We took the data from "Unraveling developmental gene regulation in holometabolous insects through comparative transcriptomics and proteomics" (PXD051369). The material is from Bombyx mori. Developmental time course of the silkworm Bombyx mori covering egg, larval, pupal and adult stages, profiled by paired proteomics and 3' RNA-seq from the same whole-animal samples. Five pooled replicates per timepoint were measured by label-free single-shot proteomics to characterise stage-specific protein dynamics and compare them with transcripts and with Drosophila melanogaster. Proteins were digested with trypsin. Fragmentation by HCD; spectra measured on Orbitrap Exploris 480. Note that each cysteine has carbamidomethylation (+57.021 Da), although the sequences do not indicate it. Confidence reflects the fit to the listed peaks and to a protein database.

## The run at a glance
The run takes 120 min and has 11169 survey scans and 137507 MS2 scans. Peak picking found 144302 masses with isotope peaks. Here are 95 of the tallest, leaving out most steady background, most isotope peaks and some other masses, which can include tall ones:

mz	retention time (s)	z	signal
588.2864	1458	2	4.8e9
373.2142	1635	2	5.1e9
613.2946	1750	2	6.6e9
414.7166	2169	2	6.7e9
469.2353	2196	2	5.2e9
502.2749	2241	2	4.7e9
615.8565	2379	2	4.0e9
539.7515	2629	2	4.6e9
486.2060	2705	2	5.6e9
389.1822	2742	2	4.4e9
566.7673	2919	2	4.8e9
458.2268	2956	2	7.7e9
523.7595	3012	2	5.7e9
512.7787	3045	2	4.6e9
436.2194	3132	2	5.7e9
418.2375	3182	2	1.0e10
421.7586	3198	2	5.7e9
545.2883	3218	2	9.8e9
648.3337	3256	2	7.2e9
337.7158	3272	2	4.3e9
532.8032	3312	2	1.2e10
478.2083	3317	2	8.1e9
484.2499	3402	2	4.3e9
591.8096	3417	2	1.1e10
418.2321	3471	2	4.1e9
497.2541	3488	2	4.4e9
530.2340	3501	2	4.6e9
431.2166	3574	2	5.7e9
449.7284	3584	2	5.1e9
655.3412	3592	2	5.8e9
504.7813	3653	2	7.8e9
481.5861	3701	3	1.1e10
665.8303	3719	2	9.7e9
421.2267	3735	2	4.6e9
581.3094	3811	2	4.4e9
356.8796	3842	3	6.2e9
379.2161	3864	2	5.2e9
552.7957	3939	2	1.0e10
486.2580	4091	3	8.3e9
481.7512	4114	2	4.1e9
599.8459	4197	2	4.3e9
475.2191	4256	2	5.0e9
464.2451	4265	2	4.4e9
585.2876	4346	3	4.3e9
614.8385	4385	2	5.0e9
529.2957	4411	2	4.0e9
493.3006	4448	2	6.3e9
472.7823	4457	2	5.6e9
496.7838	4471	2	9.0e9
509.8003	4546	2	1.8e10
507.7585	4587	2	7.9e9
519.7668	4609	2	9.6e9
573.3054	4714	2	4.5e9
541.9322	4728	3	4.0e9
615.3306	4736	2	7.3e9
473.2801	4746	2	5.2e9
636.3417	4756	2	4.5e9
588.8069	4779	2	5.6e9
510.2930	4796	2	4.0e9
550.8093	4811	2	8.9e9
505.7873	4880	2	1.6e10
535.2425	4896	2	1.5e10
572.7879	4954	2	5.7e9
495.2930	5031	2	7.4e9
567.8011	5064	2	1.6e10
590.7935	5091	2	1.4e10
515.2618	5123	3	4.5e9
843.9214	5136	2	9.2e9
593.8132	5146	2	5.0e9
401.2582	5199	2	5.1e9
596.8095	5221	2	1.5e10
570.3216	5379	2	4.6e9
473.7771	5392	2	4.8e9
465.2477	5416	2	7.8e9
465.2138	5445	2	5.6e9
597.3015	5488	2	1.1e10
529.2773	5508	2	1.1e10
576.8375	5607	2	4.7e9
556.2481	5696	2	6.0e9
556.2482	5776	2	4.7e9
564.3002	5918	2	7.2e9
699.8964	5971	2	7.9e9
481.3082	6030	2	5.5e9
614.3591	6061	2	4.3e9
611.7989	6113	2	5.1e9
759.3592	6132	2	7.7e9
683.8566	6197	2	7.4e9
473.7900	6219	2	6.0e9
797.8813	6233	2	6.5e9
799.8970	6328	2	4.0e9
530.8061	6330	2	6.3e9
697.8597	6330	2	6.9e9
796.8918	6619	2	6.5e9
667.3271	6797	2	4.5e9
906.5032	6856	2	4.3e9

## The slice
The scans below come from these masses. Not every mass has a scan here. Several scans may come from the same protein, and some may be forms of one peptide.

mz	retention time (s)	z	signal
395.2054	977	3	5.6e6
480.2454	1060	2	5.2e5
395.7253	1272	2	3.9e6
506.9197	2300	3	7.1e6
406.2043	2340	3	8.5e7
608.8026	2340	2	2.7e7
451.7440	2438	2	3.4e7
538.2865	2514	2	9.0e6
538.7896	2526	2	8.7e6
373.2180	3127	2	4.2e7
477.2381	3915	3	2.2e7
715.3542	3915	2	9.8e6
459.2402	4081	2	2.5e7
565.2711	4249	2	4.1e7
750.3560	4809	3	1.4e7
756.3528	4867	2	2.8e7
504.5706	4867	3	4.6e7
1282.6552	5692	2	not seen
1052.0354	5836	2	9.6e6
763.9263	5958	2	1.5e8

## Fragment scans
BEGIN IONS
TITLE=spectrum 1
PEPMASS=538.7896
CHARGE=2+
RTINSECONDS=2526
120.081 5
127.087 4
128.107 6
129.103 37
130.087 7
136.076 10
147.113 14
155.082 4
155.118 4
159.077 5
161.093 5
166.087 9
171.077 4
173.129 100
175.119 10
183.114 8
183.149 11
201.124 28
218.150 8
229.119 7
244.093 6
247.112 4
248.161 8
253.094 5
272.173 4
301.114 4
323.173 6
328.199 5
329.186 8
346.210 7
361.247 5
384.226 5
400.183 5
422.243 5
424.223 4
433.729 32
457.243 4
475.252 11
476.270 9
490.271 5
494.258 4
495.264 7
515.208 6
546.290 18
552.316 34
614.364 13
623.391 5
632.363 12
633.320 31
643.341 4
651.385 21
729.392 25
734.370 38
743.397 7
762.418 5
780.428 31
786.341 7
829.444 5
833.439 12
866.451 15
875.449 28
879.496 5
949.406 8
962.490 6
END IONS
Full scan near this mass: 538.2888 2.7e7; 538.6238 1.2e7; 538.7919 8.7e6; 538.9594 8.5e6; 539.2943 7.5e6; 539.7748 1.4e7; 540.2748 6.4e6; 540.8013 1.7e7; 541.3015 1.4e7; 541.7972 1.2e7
Call: TVDQGVDITK at M+1, probability 0.99
Protein: peptidylprolyl isomerase (FKBP59 homologue, Q5CCL2)
Peaks accounted for: y1-H2O (129.103), y1-NH3 (130.087), y1 (147.113), a2 (173.129), b2-H2O (183.114), b2 (201.124), y2 (248.161), int(DQG) (301.114), y3 (361.247), int(VDQG) (400.183), y4 (476.270), y6 (632.363), y7-NH3 (743.397), y8 (875.449)

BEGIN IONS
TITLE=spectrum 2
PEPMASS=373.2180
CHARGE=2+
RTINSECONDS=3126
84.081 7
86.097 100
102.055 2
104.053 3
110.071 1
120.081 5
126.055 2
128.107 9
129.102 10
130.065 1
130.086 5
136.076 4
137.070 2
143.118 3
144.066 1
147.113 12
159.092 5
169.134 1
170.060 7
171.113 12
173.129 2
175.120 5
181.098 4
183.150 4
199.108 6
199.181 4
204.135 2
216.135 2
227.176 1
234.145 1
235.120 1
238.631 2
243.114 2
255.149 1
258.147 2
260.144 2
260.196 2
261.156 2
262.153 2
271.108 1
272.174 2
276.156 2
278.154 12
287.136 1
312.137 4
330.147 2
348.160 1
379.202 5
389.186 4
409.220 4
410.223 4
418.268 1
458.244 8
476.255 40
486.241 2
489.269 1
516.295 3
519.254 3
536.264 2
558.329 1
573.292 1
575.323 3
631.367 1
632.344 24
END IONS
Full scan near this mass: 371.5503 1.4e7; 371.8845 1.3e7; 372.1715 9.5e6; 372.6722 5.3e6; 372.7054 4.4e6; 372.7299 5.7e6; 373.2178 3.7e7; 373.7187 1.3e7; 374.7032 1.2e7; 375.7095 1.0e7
Call: IGVPTMK, probability 0.99
Protein: peptidylprolyl isomerase (FKBP59 homologue, Q5CCL2)
Peaks accounted for: Imm-K-NH3 (84.081), Imm-L/I (86.097), Imm-M (104.053), y1-H2O (129.102), y1-NH3 (130.086), a2 (143.118), y1 (147.113), b2 (171.113), int(PT-H2O) (181.098), int(PT) (199.108), y4++ (238.631), y2-H2O (260.144), y2 (278.154), int(PTM-H2O) (312.137), int(PTM) (330.147), y3 (379.202), y4-H2O (458.244), y4 (476.255), y5 (575.323), y6 (632.344)

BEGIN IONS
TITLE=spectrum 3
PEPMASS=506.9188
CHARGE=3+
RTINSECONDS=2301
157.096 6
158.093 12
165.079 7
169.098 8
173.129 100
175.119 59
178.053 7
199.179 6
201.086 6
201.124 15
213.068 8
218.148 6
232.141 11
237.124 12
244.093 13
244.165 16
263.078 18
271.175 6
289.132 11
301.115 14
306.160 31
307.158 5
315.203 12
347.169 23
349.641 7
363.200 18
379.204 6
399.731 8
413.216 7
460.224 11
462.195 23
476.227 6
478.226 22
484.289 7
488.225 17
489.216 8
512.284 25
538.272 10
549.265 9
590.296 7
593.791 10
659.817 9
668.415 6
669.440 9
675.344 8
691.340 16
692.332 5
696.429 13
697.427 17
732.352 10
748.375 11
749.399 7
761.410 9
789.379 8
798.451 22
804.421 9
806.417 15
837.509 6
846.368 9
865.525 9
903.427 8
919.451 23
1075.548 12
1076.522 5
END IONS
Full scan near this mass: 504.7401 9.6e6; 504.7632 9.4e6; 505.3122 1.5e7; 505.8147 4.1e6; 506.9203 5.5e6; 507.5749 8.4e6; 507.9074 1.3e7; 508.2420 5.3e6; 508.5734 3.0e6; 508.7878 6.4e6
Call: TVDQGVDITKN(deam)GDR, probability 0.99
Protein: peptidylprolyl isomerase (FKBP59 homologue, Q5CCL2)
Peaks accounted for: y1-NH3 (158.093), a2 (173.129), y1 (175.119), b2 (201.124), int(DQG) (301.115), y3 (347.169), y8++ (460.224), y4 (462.195), y10++ (538.272), y5 (590.296), y11-NH3++ (593.791), y12++ (659.817), y6 (691.340), y7 (804.421), y8 (919.451), y10 (1075.548)

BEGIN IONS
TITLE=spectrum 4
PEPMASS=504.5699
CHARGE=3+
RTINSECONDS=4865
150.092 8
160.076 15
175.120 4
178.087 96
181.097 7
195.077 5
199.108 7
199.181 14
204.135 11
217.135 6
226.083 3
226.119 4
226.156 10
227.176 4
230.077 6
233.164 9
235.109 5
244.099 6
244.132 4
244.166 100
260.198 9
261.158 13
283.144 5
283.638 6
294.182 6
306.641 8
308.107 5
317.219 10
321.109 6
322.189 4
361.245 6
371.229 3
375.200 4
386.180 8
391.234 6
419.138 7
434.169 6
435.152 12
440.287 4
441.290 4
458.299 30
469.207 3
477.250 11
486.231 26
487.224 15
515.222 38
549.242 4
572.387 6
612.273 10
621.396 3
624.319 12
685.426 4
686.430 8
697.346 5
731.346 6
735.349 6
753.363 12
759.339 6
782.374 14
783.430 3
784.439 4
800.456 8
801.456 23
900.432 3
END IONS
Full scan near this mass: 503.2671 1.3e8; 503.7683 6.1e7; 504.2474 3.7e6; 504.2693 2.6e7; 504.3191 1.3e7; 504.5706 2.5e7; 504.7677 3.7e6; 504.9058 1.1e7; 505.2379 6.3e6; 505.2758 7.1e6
Call: DRNEPFEFCLGK, probability 0.99
Protein: peptidylprolyl isomerase (FKBP59 homologue, Q5CCL2)
Peaks accounted for: y2 (204.135), b5++ (306.641), y3 (317.219), b3 (386.180), y4 (477.250), a4 (487.224), b4 (515.222), b5 (612.273), y5 (624.319), a6 (731.346), y6-H2O (735.349), y6 (753.363), b6 (759.339), y7 (900.432)

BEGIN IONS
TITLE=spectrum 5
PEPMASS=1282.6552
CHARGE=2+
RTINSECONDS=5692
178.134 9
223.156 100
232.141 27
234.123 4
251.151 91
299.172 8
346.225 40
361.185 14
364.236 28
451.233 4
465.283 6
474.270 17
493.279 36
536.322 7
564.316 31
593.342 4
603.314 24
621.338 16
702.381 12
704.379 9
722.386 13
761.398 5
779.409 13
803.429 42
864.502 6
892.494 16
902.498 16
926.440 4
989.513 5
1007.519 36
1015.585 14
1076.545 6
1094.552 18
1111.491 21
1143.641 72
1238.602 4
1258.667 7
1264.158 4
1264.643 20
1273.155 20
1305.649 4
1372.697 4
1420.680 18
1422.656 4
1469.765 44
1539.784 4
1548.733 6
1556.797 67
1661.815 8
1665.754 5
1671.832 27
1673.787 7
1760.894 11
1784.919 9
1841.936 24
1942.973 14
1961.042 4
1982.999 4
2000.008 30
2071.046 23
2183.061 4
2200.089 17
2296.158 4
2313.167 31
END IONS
Call: HILEAGTGLDSPNDGALVTVELEGR at M+1, probability 0.99
Protein: peptidylprolyl isomerase (FKBP59 homologue, Q5CCL2)
Peaks accounted for: a2 (223.156), y2 (232.141), b2 (251.151), b3-H2O (346.225), y3 (361.185), b3 (364.236), a4 (465.283), y4 (474.270), b4 (493.279), a5 (536.322), b5 (564.316), a6 (593.342), y5 (603.314), b6 (621.338), y6 (702.381), b7-H2O (704.379), b7 (722.386), b8-H2O (761.398), b8 (779.409), y7 (803.429), a9 (864.502), b9 (892.494), y8 (902.498), b10-H2O (989.513), b10 (1007.519), y9 (1015.585), b11-H2O (1076.545), b11 (1094.552), y11 (1143.641), y12 (1258.667), parent-H2O++ (1273.155), b13 (1305.649), b14 (1420.680), y14 (1469.765), y15-NH3 (1539.784), b16 (1548.733), y15 (1556.797), b17 (1661.815), y16 (1671.832), b18 (1760.894), y17 (1784.919), y18 (1841.936), y19 (1942.973), y20 (2000.008), y21 (2071.046), y22-NH3 (2183.061), y22 (2200.089), y23-NH3 (2296.158), y23 (2313.167)

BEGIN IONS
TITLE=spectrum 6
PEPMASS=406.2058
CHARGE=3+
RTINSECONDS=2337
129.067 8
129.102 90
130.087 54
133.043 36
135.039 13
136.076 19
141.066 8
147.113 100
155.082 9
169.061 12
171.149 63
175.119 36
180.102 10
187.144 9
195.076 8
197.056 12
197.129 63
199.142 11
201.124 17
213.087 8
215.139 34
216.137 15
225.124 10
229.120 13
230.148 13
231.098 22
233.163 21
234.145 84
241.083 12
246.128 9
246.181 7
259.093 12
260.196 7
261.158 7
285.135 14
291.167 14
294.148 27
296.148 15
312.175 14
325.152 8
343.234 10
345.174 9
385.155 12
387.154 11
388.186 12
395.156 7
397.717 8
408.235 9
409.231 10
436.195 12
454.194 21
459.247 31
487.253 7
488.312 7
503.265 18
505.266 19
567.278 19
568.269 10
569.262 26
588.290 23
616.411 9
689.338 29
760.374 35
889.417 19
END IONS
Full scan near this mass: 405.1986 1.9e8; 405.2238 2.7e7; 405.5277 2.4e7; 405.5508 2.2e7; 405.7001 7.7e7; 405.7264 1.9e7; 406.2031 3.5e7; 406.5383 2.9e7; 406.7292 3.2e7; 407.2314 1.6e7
Call: VVEEATEFHR, probability 0.99
Protein: Beta-glucuronidase (A0A8R2QY71)
Peaks accounted for: a2 (171.149), y1 (175.119), b2 (199.142), y2 (312.175), y5++ (345.174), y3 (459.247), y4 (588.290), y5 (689.338), y6 (760.374), y7 (889.417)

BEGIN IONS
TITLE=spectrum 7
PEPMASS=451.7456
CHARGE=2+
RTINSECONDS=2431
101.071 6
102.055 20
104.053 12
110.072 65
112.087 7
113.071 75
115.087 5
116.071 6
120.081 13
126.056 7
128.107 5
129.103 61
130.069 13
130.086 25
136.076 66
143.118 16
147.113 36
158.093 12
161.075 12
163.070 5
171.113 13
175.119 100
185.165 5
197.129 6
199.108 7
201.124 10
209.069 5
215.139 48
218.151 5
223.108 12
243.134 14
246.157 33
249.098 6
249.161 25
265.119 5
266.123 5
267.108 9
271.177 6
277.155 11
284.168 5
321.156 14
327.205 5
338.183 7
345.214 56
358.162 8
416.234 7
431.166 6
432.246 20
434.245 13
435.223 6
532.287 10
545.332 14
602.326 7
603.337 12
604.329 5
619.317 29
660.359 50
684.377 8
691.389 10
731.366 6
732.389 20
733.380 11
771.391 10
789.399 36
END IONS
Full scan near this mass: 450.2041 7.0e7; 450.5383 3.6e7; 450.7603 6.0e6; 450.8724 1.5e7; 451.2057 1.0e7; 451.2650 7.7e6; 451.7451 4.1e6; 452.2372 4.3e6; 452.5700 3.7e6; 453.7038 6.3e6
Call: LEDLSPTK, probability 0.99
Protein: peptidylprolyl isomerase (FKBP59 homologue, Q5CCL2)
Peaks accounted for: Imm-E (102.055), y1-H2O (129.103), y1-NH3 (130.086), y1 (147.113), a2 (215.139), b2 (243.134), y3-H2O (327.205), y3 (345.214), b3 (358.162), y4 (432.246), y5 (545.332), y6 (660.359), y7-H2O (771.391), y7 (789.399)

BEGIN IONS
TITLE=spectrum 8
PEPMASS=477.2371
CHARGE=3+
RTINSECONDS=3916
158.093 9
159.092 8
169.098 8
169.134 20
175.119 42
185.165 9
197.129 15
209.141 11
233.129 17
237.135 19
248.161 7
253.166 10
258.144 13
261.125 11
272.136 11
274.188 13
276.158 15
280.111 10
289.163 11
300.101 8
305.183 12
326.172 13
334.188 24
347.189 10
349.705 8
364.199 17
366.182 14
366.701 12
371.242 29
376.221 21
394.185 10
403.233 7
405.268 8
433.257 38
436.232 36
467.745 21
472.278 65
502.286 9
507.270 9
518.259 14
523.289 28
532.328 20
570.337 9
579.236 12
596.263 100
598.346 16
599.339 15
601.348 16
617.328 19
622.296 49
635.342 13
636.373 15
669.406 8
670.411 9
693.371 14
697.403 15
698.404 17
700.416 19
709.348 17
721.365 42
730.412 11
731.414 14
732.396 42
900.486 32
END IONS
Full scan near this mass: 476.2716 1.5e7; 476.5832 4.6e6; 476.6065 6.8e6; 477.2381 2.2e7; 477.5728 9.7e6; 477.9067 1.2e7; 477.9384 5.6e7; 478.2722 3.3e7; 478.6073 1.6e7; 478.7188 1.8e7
Call: AGQHLDVICFNR, probability 0.99
Protein: Beta-glucuronidase (A0A8R2QY71)
Peaks accounted for: y1-NH3 (158.093), y1 (175.119), y2-NH3 (272.136), y2 (289.163), b4 (394.185), y3 (436.232), b5 (507.270), y4-NH3 (579.236), y4 (596.263), b6 (622.296), a7 (693.371), y5 (709.348), b7 (721.365)
Probable second peptide in the scan: VPVHVPAPYPVEK [z=3] - b2 (197.129), y2 (276.158), b4 (433.257), y4 (472.278), b5 (532.328), y5 (635.342), b7 (700.416), y6 (732.396), y8 (900.486)

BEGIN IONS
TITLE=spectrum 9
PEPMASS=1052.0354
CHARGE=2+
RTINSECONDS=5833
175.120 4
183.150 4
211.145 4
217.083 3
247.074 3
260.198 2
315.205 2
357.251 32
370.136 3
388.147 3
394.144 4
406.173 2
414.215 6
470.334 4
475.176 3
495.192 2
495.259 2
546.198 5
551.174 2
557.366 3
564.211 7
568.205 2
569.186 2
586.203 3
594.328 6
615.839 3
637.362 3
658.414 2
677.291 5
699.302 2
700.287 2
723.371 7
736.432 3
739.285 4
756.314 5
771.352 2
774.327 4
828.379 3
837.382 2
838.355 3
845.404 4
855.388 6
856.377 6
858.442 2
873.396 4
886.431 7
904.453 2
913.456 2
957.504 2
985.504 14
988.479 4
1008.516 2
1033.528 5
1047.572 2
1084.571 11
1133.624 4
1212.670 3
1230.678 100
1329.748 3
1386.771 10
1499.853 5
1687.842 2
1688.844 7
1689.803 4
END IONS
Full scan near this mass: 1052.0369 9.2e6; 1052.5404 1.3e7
Call: SEGNSELGVPPNSVVEYVVK, probability 0.99
Protein: peptidylprolyl isomerase (FKBP59 homologue, Q5CCL2)
Peaks accounted for: b2 (217.083), b4-H2O (370.136), b4 (388.147), b5 (475.176), int(PPNSV) (495.259), b6-H2O (586.203), int(PPNSVV) (594.328), y11++ (615.839), y5 (637.362), b7-H2O (699.302), b7-NH3 (700.287), y6 (736.432), b8-H2O (756.314), b8 (774.327), a9 (845.404), b9-H2O (855.388), b9-NH3 (856.377), b9 (873.396), y19++ (1008.516), y10 (1133.624), y11-H2O (1212.670), y11 (1230.678), y12 (1329.748), y13 (1386.771), y14 (1499.853)

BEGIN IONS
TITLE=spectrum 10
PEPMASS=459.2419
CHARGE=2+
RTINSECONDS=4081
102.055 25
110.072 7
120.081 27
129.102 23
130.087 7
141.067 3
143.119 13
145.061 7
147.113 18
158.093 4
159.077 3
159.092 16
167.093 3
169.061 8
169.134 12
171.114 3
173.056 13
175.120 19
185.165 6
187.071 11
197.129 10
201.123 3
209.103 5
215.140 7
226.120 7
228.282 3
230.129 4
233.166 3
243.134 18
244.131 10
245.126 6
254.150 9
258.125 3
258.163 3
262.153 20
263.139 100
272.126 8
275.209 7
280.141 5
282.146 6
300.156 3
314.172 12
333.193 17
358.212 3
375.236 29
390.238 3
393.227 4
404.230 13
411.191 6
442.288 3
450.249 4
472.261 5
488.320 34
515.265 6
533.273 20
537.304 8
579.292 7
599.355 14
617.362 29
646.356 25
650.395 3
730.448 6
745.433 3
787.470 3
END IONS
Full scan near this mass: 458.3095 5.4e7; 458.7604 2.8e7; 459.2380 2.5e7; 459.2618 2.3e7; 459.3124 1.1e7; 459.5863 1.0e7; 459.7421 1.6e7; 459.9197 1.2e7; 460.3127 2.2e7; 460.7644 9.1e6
Call: DGVIEAWK, probability 0.99
Protein: peptidylprolyl isomerase (FKBP59 homologue, Q5CCL2)
Peaks accounted for: Imm-E (102.055), y1-H2O (129.102), y1-NH3 (130.087), a2 (145.061), y1 (147.113), Imm-W (159.092), b2 (173.056), a3 (244.131), b3 (272.126), int(IEA) (314.172), y2 (333.193), y3 (404.230), y4-H2O (515.265), y4 (533.273), y5 (646.356), y6 (745.433)
Probable second peptide in the scan: EGLELISR [z=2] - y1 (175.120), b2 (187.071), y2 (262.153), b3 (300.156), y3 (375.236), y4 (488.320), y5 (617.362), y6 (730.448), y7 (787.470)

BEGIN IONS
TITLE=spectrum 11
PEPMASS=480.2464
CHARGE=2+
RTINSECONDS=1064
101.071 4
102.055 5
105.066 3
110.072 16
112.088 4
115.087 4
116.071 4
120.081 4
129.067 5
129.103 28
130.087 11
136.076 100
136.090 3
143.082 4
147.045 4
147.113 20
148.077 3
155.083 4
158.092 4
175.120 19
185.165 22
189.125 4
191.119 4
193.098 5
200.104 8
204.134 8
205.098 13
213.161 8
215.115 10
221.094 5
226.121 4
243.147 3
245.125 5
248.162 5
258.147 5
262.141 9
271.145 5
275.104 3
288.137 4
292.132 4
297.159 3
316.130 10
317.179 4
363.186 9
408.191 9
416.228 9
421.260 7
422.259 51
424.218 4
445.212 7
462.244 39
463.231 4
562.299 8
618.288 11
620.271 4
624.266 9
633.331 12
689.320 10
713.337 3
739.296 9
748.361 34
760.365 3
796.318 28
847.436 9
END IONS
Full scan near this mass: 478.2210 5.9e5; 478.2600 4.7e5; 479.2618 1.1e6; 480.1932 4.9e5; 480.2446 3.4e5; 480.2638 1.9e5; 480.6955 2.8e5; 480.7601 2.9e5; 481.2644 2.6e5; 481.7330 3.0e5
Call: no confident match

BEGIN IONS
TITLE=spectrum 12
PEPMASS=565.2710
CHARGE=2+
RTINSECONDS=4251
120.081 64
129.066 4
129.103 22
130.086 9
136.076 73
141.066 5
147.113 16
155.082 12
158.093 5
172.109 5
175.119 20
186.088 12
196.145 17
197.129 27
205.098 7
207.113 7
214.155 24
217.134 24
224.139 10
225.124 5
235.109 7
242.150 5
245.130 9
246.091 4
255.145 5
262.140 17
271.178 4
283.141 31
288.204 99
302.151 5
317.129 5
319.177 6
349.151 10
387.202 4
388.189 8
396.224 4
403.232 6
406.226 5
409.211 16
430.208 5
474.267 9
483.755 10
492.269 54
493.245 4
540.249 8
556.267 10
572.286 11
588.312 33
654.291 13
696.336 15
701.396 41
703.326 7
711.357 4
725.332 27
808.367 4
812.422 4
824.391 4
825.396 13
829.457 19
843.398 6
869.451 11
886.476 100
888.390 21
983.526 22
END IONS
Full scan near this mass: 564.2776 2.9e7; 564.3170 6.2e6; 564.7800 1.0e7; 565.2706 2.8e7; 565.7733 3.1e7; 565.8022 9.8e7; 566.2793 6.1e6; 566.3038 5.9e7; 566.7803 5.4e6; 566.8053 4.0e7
Call: QLYANMFDK, probability 0.99
Protein: peptidylprolyl isomerase (FKBP59 homologue, Q5CCL2)
Peaks accounted for: Imm-F (120.081), y1-H2O (129.103), y1-NH3 (130.086), Imm-Y (136.076), y1 (147.113), a2 (214.155), b2-H2O (224.139), b2-NH3 (225.124), b2 (242.150), y2 (262.140), int(ANM) (317.129), int(YAN) (349.151), b3-H2O (387.202), b3-NH3 (388.189), y3 (409.211), y4 (540.249), parent-H2O++ (556.267), b5-H2O (572.286), y5 (654.291), b6-H2O (703.326), y6 (725.332), y7 (888.390)
Probable second peptide in the scan: FPGQLNADLR [z=2] - y1 (175.119), b2 (245.130), y2 (288.204), b3 (302.151), y3 (403.232), b4 (430.208), y4 (474.267), y5 (588.312), y6 (701.396), y7 (829.457), b8 (843.398), y8 (886.476), y9 (983.526)

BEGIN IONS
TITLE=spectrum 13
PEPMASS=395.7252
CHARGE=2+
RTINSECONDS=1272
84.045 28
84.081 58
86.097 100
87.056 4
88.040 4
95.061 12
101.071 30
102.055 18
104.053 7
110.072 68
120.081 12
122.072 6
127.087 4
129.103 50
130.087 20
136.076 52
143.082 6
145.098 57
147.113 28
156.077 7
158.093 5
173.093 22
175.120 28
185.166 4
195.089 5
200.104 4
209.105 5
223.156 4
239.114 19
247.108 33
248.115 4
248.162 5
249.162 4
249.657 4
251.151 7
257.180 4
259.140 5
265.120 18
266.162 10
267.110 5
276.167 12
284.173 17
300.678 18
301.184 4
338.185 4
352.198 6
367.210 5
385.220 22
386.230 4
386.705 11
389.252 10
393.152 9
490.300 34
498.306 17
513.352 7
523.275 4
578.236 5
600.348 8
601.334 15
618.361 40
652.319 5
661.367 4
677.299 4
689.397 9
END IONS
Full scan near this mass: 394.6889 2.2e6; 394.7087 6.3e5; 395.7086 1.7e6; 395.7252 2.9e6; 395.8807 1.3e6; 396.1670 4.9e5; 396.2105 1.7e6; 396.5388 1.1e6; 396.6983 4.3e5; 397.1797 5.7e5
Call: TAQTITR, probability 0.98
Protein: Beta-glucuronidase (A0A8R2QY71)
Peaks accounted for: Imm-Q-NH3 (84.045), Imm-L/I (86.097), Imm-Q (101.071), a2 (145.098), y1-NH3 (158.093), b2 (173.093), y1 (175.120), y2-NH3 (259.140), y2 (276.167), y5-H2O++ (300.678), y3 (389.252), y4 (490.300), y5-H2O (600.348), y5-NH3 (601.334), y5 (618.361), y6 (689.397)

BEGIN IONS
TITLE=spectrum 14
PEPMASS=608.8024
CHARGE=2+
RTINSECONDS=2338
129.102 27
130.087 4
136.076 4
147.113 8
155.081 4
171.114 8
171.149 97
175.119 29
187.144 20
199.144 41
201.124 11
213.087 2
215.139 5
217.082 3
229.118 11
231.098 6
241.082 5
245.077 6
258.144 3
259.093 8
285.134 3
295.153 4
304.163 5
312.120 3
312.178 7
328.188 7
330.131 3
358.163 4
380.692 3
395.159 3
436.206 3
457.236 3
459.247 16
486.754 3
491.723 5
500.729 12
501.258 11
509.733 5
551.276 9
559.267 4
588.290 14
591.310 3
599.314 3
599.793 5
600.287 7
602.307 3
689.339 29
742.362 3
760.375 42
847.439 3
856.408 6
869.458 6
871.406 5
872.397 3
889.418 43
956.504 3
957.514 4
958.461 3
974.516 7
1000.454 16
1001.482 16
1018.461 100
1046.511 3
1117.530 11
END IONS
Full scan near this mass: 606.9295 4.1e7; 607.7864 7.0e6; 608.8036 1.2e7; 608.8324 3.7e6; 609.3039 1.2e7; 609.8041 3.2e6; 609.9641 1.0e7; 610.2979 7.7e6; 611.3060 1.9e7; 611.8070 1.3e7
The same neutral mass as scan 6, at another charge and at about the same time. Shared peaks include scan 6's b2, y1, y2, y3, y4, y5, y6 and y7.
Call: VVEEATEFHR, probability 0.99
Protein: Beta-glucuronidase (A0A8R2QY71)
Peaks accounted for: a2 (171.149), y1 (175.119), b2 (199.144), int(VE-CO) (201.124), int(TE-H2O) (213.087), int(VE) (229.118), int(TE) (231.098), int(EE-H2O) (241.082), int(EE) (259.093), int(FH) (285.134), y2-NH3 (295.153), int(EEA-H2O) (312.120), y2 (312.178), b3 (328.188), int(EEA) (330.131), int(VEE) (358.163), y6++ (380.692), y7-H2O++ (436.206), y3 (459.247), y8-H2O++ (500.729), y8++ (509.733), y9++ (559.267), y4 (588.290), parent-H2O++ (599.793), parent-NH3++ (600.287), y5 (689.339), y6-H2O (742.362), y6 (760.375), y7-H2O (871.406), y7-NH3 (872.397), y7 (889.418), y8-H2O (1000.454), y8 (1018.461), y9 (1117.530)

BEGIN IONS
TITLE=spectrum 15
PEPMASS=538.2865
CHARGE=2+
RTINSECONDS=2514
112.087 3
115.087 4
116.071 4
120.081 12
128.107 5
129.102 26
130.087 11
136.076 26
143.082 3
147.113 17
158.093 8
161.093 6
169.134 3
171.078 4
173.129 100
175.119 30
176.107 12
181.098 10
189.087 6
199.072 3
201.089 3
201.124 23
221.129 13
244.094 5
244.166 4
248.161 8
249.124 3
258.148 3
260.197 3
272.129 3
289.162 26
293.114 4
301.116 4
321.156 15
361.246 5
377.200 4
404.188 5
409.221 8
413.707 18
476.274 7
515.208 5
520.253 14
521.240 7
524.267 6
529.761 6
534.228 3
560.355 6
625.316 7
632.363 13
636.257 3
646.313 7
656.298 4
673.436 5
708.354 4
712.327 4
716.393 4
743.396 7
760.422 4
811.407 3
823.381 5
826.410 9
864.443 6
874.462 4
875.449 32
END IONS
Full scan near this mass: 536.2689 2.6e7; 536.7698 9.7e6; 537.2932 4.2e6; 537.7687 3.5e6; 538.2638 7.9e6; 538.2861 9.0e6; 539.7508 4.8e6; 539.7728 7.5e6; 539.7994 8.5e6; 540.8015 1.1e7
Against scan 3, the neutral mass is about 443.18 Da lighter. Recurring here: scan 3's b2. Shifted by that mass: that scan's y6 to 248.161 (y2 here), y7 to 361.246 (y3 here), y8 to 476.274 (y4 here), y10 to 632.363 (y6 here).
Call: TVDQGVDITK, probability 0.99
Protein: peptidylprolyl isomerase (FKBP59 homologue, Q5CCL2)
Peaks accounted for: y1-H2O (129.102), y1-NH3 (130.087), y1 (147.113), a2 (173.129), b2 (201.124), y2 (248.161), int(DQG) (301.116), y3 (361.246), y4 (476.274), y6 (632.363), y7-NH3 (743.396), y7 (760.422), y8 (875.449)

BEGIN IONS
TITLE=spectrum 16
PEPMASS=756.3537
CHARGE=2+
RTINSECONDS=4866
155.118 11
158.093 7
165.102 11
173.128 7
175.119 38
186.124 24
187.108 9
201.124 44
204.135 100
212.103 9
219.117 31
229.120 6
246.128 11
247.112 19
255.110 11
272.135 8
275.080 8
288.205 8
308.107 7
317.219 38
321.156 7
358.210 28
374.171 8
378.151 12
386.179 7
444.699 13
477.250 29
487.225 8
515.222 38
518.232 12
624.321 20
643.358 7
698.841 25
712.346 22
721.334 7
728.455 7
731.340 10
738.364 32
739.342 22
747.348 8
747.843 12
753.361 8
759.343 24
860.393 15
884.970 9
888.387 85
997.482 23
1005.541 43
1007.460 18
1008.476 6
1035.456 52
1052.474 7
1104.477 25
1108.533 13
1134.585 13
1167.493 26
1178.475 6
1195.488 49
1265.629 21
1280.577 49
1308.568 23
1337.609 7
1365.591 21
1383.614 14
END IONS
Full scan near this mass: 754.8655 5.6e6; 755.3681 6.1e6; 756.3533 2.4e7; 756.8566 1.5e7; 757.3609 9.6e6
Same neutral mass as scan 4, at another charge and at about the same time. Shared peaks include that scan's b3, b4, b6, y2, y3, y4, y5 and y6.
Call: DRNEPFEFCLGK, probability 0.99
Protein: peptidylprolyl isomerase (FKBP59 homologue, Q5CCL2)
Peaks accounted for: y2-H2O (186.124), y2-NH3 (187.108), y2 (204.135), b2-NH3 (255.110), b2 (272.135), int(FC) (308.107), y3 (317.219), int(EPF) (374.171), b3 (386.179), b7++ (444.699), y4 (477.250), a4 (487.225), b4 (515.222), b8++ (518.232), y5 (624.321), y11++ (698.841), parent-H2O++ (747.348), parent-NH3++ (747.843), y6 (753.361), b6 (759.343), a7 (860.393), b7 (888.387), y8 (997.482), a8 (1007.460), b8 (1035.456), a9 (1167.493), b9 (1195.488), a10 (1280.577), b10 (1308.568), b11 (1365.591)

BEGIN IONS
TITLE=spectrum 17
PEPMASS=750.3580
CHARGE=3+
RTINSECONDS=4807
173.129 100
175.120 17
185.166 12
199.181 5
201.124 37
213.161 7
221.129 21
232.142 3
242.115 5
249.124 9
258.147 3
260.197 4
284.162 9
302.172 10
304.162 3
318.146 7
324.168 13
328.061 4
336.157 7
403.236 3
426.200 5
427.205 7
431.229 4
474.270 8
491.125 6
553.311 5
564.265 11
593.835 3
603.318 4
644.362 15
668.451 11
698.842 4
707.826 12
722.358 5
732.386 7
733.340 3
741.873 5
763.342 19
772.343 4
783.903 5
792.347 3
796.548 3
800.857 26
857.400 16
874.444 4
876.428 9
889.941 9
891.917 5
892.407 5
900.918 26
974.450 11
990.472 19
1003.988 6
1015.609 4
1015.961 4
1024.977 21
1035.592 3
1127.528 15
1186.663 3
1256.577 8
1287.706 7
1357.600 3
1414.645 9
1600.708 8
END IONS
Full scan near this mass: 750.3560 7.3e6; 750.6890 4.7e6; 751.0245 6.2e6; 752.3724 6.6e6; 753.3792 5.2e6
Call: TVTFSLGEGTEHNICEGIER, probability 0.99
Protein: peptidylprolyl isomerase (FKBP59 homologue, Q5CCL2)
Peaks accounted for: a2 (173.129), y1 (175.120), b2 (201.124), int(TF-CO) (221.129), int(TF) (249.124), int(SLG) (258.147), b3-H2O (284.162), b3 (302.172), y2 (304.162), int(TFS-H2O) (318.146), int(TFS) (336.157), b4-H2O (431.229), y4 (474.270), y9++ (564.265), y5 (603.318), y12++ (707.826), y6 (763.342), y13++ (772.343), y14-NH3++ (792.347), y14++ (800.857), y15++ (857.400), y7 (876.428), y16-H2O++ (891.917), y16-NH3++ (892.407), y16++ (900.918), y17++ (974.450), y8 (990.472), y18-H2O++ (1015.961), y18++ (1024.977), y9 (1127.528), y10 (1256.577), y12 (1414.645), y14 (1600.708)

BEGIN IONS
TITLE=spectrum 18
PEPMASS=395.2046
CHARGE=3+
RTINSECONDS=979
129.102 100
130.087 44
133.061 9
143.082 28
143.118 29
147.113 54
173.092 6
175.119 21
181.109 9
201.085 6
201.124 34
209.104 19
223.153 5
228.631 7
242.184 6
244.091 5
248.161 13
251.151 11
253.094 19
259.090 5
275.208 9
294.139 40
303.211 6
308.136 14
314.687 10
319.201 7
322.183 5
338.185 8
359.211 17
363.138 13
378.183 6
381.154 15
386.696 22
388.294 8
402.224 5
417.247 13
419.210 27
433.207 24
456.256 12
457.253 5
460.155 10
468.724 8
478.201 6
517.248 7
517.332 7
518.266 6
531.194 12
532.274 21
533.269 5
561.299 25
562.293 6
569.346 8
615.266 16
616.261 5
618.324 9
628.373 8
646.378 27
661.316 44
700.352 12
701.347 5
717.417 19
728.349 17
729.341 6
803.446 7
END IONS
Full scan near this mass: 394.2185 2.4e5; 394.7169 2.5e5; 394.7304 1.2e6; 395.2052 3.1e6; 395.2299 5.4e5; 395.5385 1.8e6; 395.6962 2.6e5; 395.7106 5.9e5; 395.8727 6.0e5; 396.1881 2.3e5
Call: not identified

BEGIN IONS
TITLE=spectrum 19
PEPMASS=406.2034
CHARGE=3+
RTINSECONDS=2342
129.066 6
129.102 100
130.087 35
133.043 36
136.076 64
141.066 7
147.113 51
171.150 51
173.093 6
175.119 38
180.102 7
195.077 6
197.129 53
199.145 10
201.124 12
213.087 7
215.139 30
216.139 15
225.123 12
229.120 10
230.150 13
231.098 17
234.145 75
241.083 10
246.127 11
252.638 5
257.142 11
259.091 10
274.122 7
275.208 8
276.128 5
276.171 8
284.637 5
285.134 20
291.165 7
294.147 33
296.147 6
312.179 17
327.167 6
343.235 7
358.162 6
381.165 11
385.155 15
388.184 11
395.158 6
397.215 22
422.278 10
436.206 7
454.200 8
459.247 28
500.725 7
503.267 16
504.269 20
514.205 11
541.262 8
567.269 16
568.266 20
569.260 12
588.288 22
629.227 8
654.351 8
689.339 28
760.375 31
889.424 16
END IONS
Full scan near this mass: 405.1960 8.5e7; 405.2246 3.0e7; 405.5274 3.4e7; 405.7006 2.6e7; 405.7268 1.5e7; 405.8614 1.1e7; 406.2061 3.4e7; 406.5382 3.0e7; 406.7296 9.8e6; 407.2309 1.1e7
Same neutral mass as scan 14, at another charge and at about the same time. Shared peaks include that scan's b2, y1, y2, y3, y4, y5, y6 and y7.
Call: VVEEATEFHR, probability 0.99
Protein: Beta-glucuronidase (A0A8R2QY71)
Peaks accounted for: a2 (171.150), y1 (175.119), b2 (199.145), y2 (312.179), int(VEE) (358.162), y7-H2O++ (436.206), y3 (459.247), y8-H2O++ (500.725), y4 (588.288), y5 (689.339), y6 (760.375), y7 (889.424)

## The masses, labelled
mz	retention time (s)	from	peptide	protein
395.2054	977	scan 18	not assigned	-
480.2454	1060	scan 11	not assigned	-
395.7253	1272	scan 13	TAQTITR	Beta-glucuronidase (A0A8R2QY71)
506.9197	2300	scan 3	TVDQGVDITKN(deam)GDR	FKBP59 homologue
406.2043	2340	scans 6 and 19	VVEEATEFHR	Beta-glucuronidase (A0A8R2QY71)
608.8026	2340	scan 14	VVEEATEFHR	Beta-glucuronidase (A0A8R2QY71)
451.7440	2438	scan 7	LEDLSPTK	FKBP59 homologue
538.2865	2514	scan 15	TVDQGVDITK	FKBP59 homologue
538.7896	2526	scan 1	TVDQGVDITK at M+1	FKBP59 homologue
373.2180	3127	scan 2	IGVPTMK	FKBP59 homologue
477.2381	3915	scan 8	AGQHLDVICFNR	Beta-glucuronidase (A0A8R2QY71)
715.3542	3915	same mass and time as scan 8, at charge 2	AGQHLDVICFNR	Beta-glucuronidase (A0A8R2QY71)
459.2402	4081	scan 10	DGVIEAWK	FKBP59 homologue
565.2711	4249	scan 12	QLYANMFDK	FKBP59 homologue
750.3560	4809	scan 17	TVTFSLGEGTEHNICEGIER	FKBP59 homologue
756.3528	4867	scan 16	DRNEPFEFCLGK	FKBP59 homologue
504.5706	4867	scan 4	DRNEPFEFCLGK	FKBP59 homologue
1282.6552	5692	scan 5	HILEAGTGLDSPNDGALVTVELEGR at M+1	FKBP59 homologue
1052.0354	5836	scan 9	SEGNSELGVPPNSVVEYVVK	FKBP59 homologue
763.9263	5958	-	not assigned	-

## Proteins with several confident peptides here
- Scans 1, 2, 3, 4, 5, 7, 9, 10, 12, 15, 16 and 17: 10 peptides of peptidylprolyl isomerase (FKBP59 homologue, Q5CCL2). These scans cover residues 2-15, 56-82, 123-130, 137-161, 173-192, 215-234 and 406-414 of its 451 residues.
- Scans 6, 8, 13, 14 and 19: 3 peptides of Beta-glucuronidase (A0A8R2QY71). These scans cover residues 523-534, 552-561 and 626-632 of its 688 residues.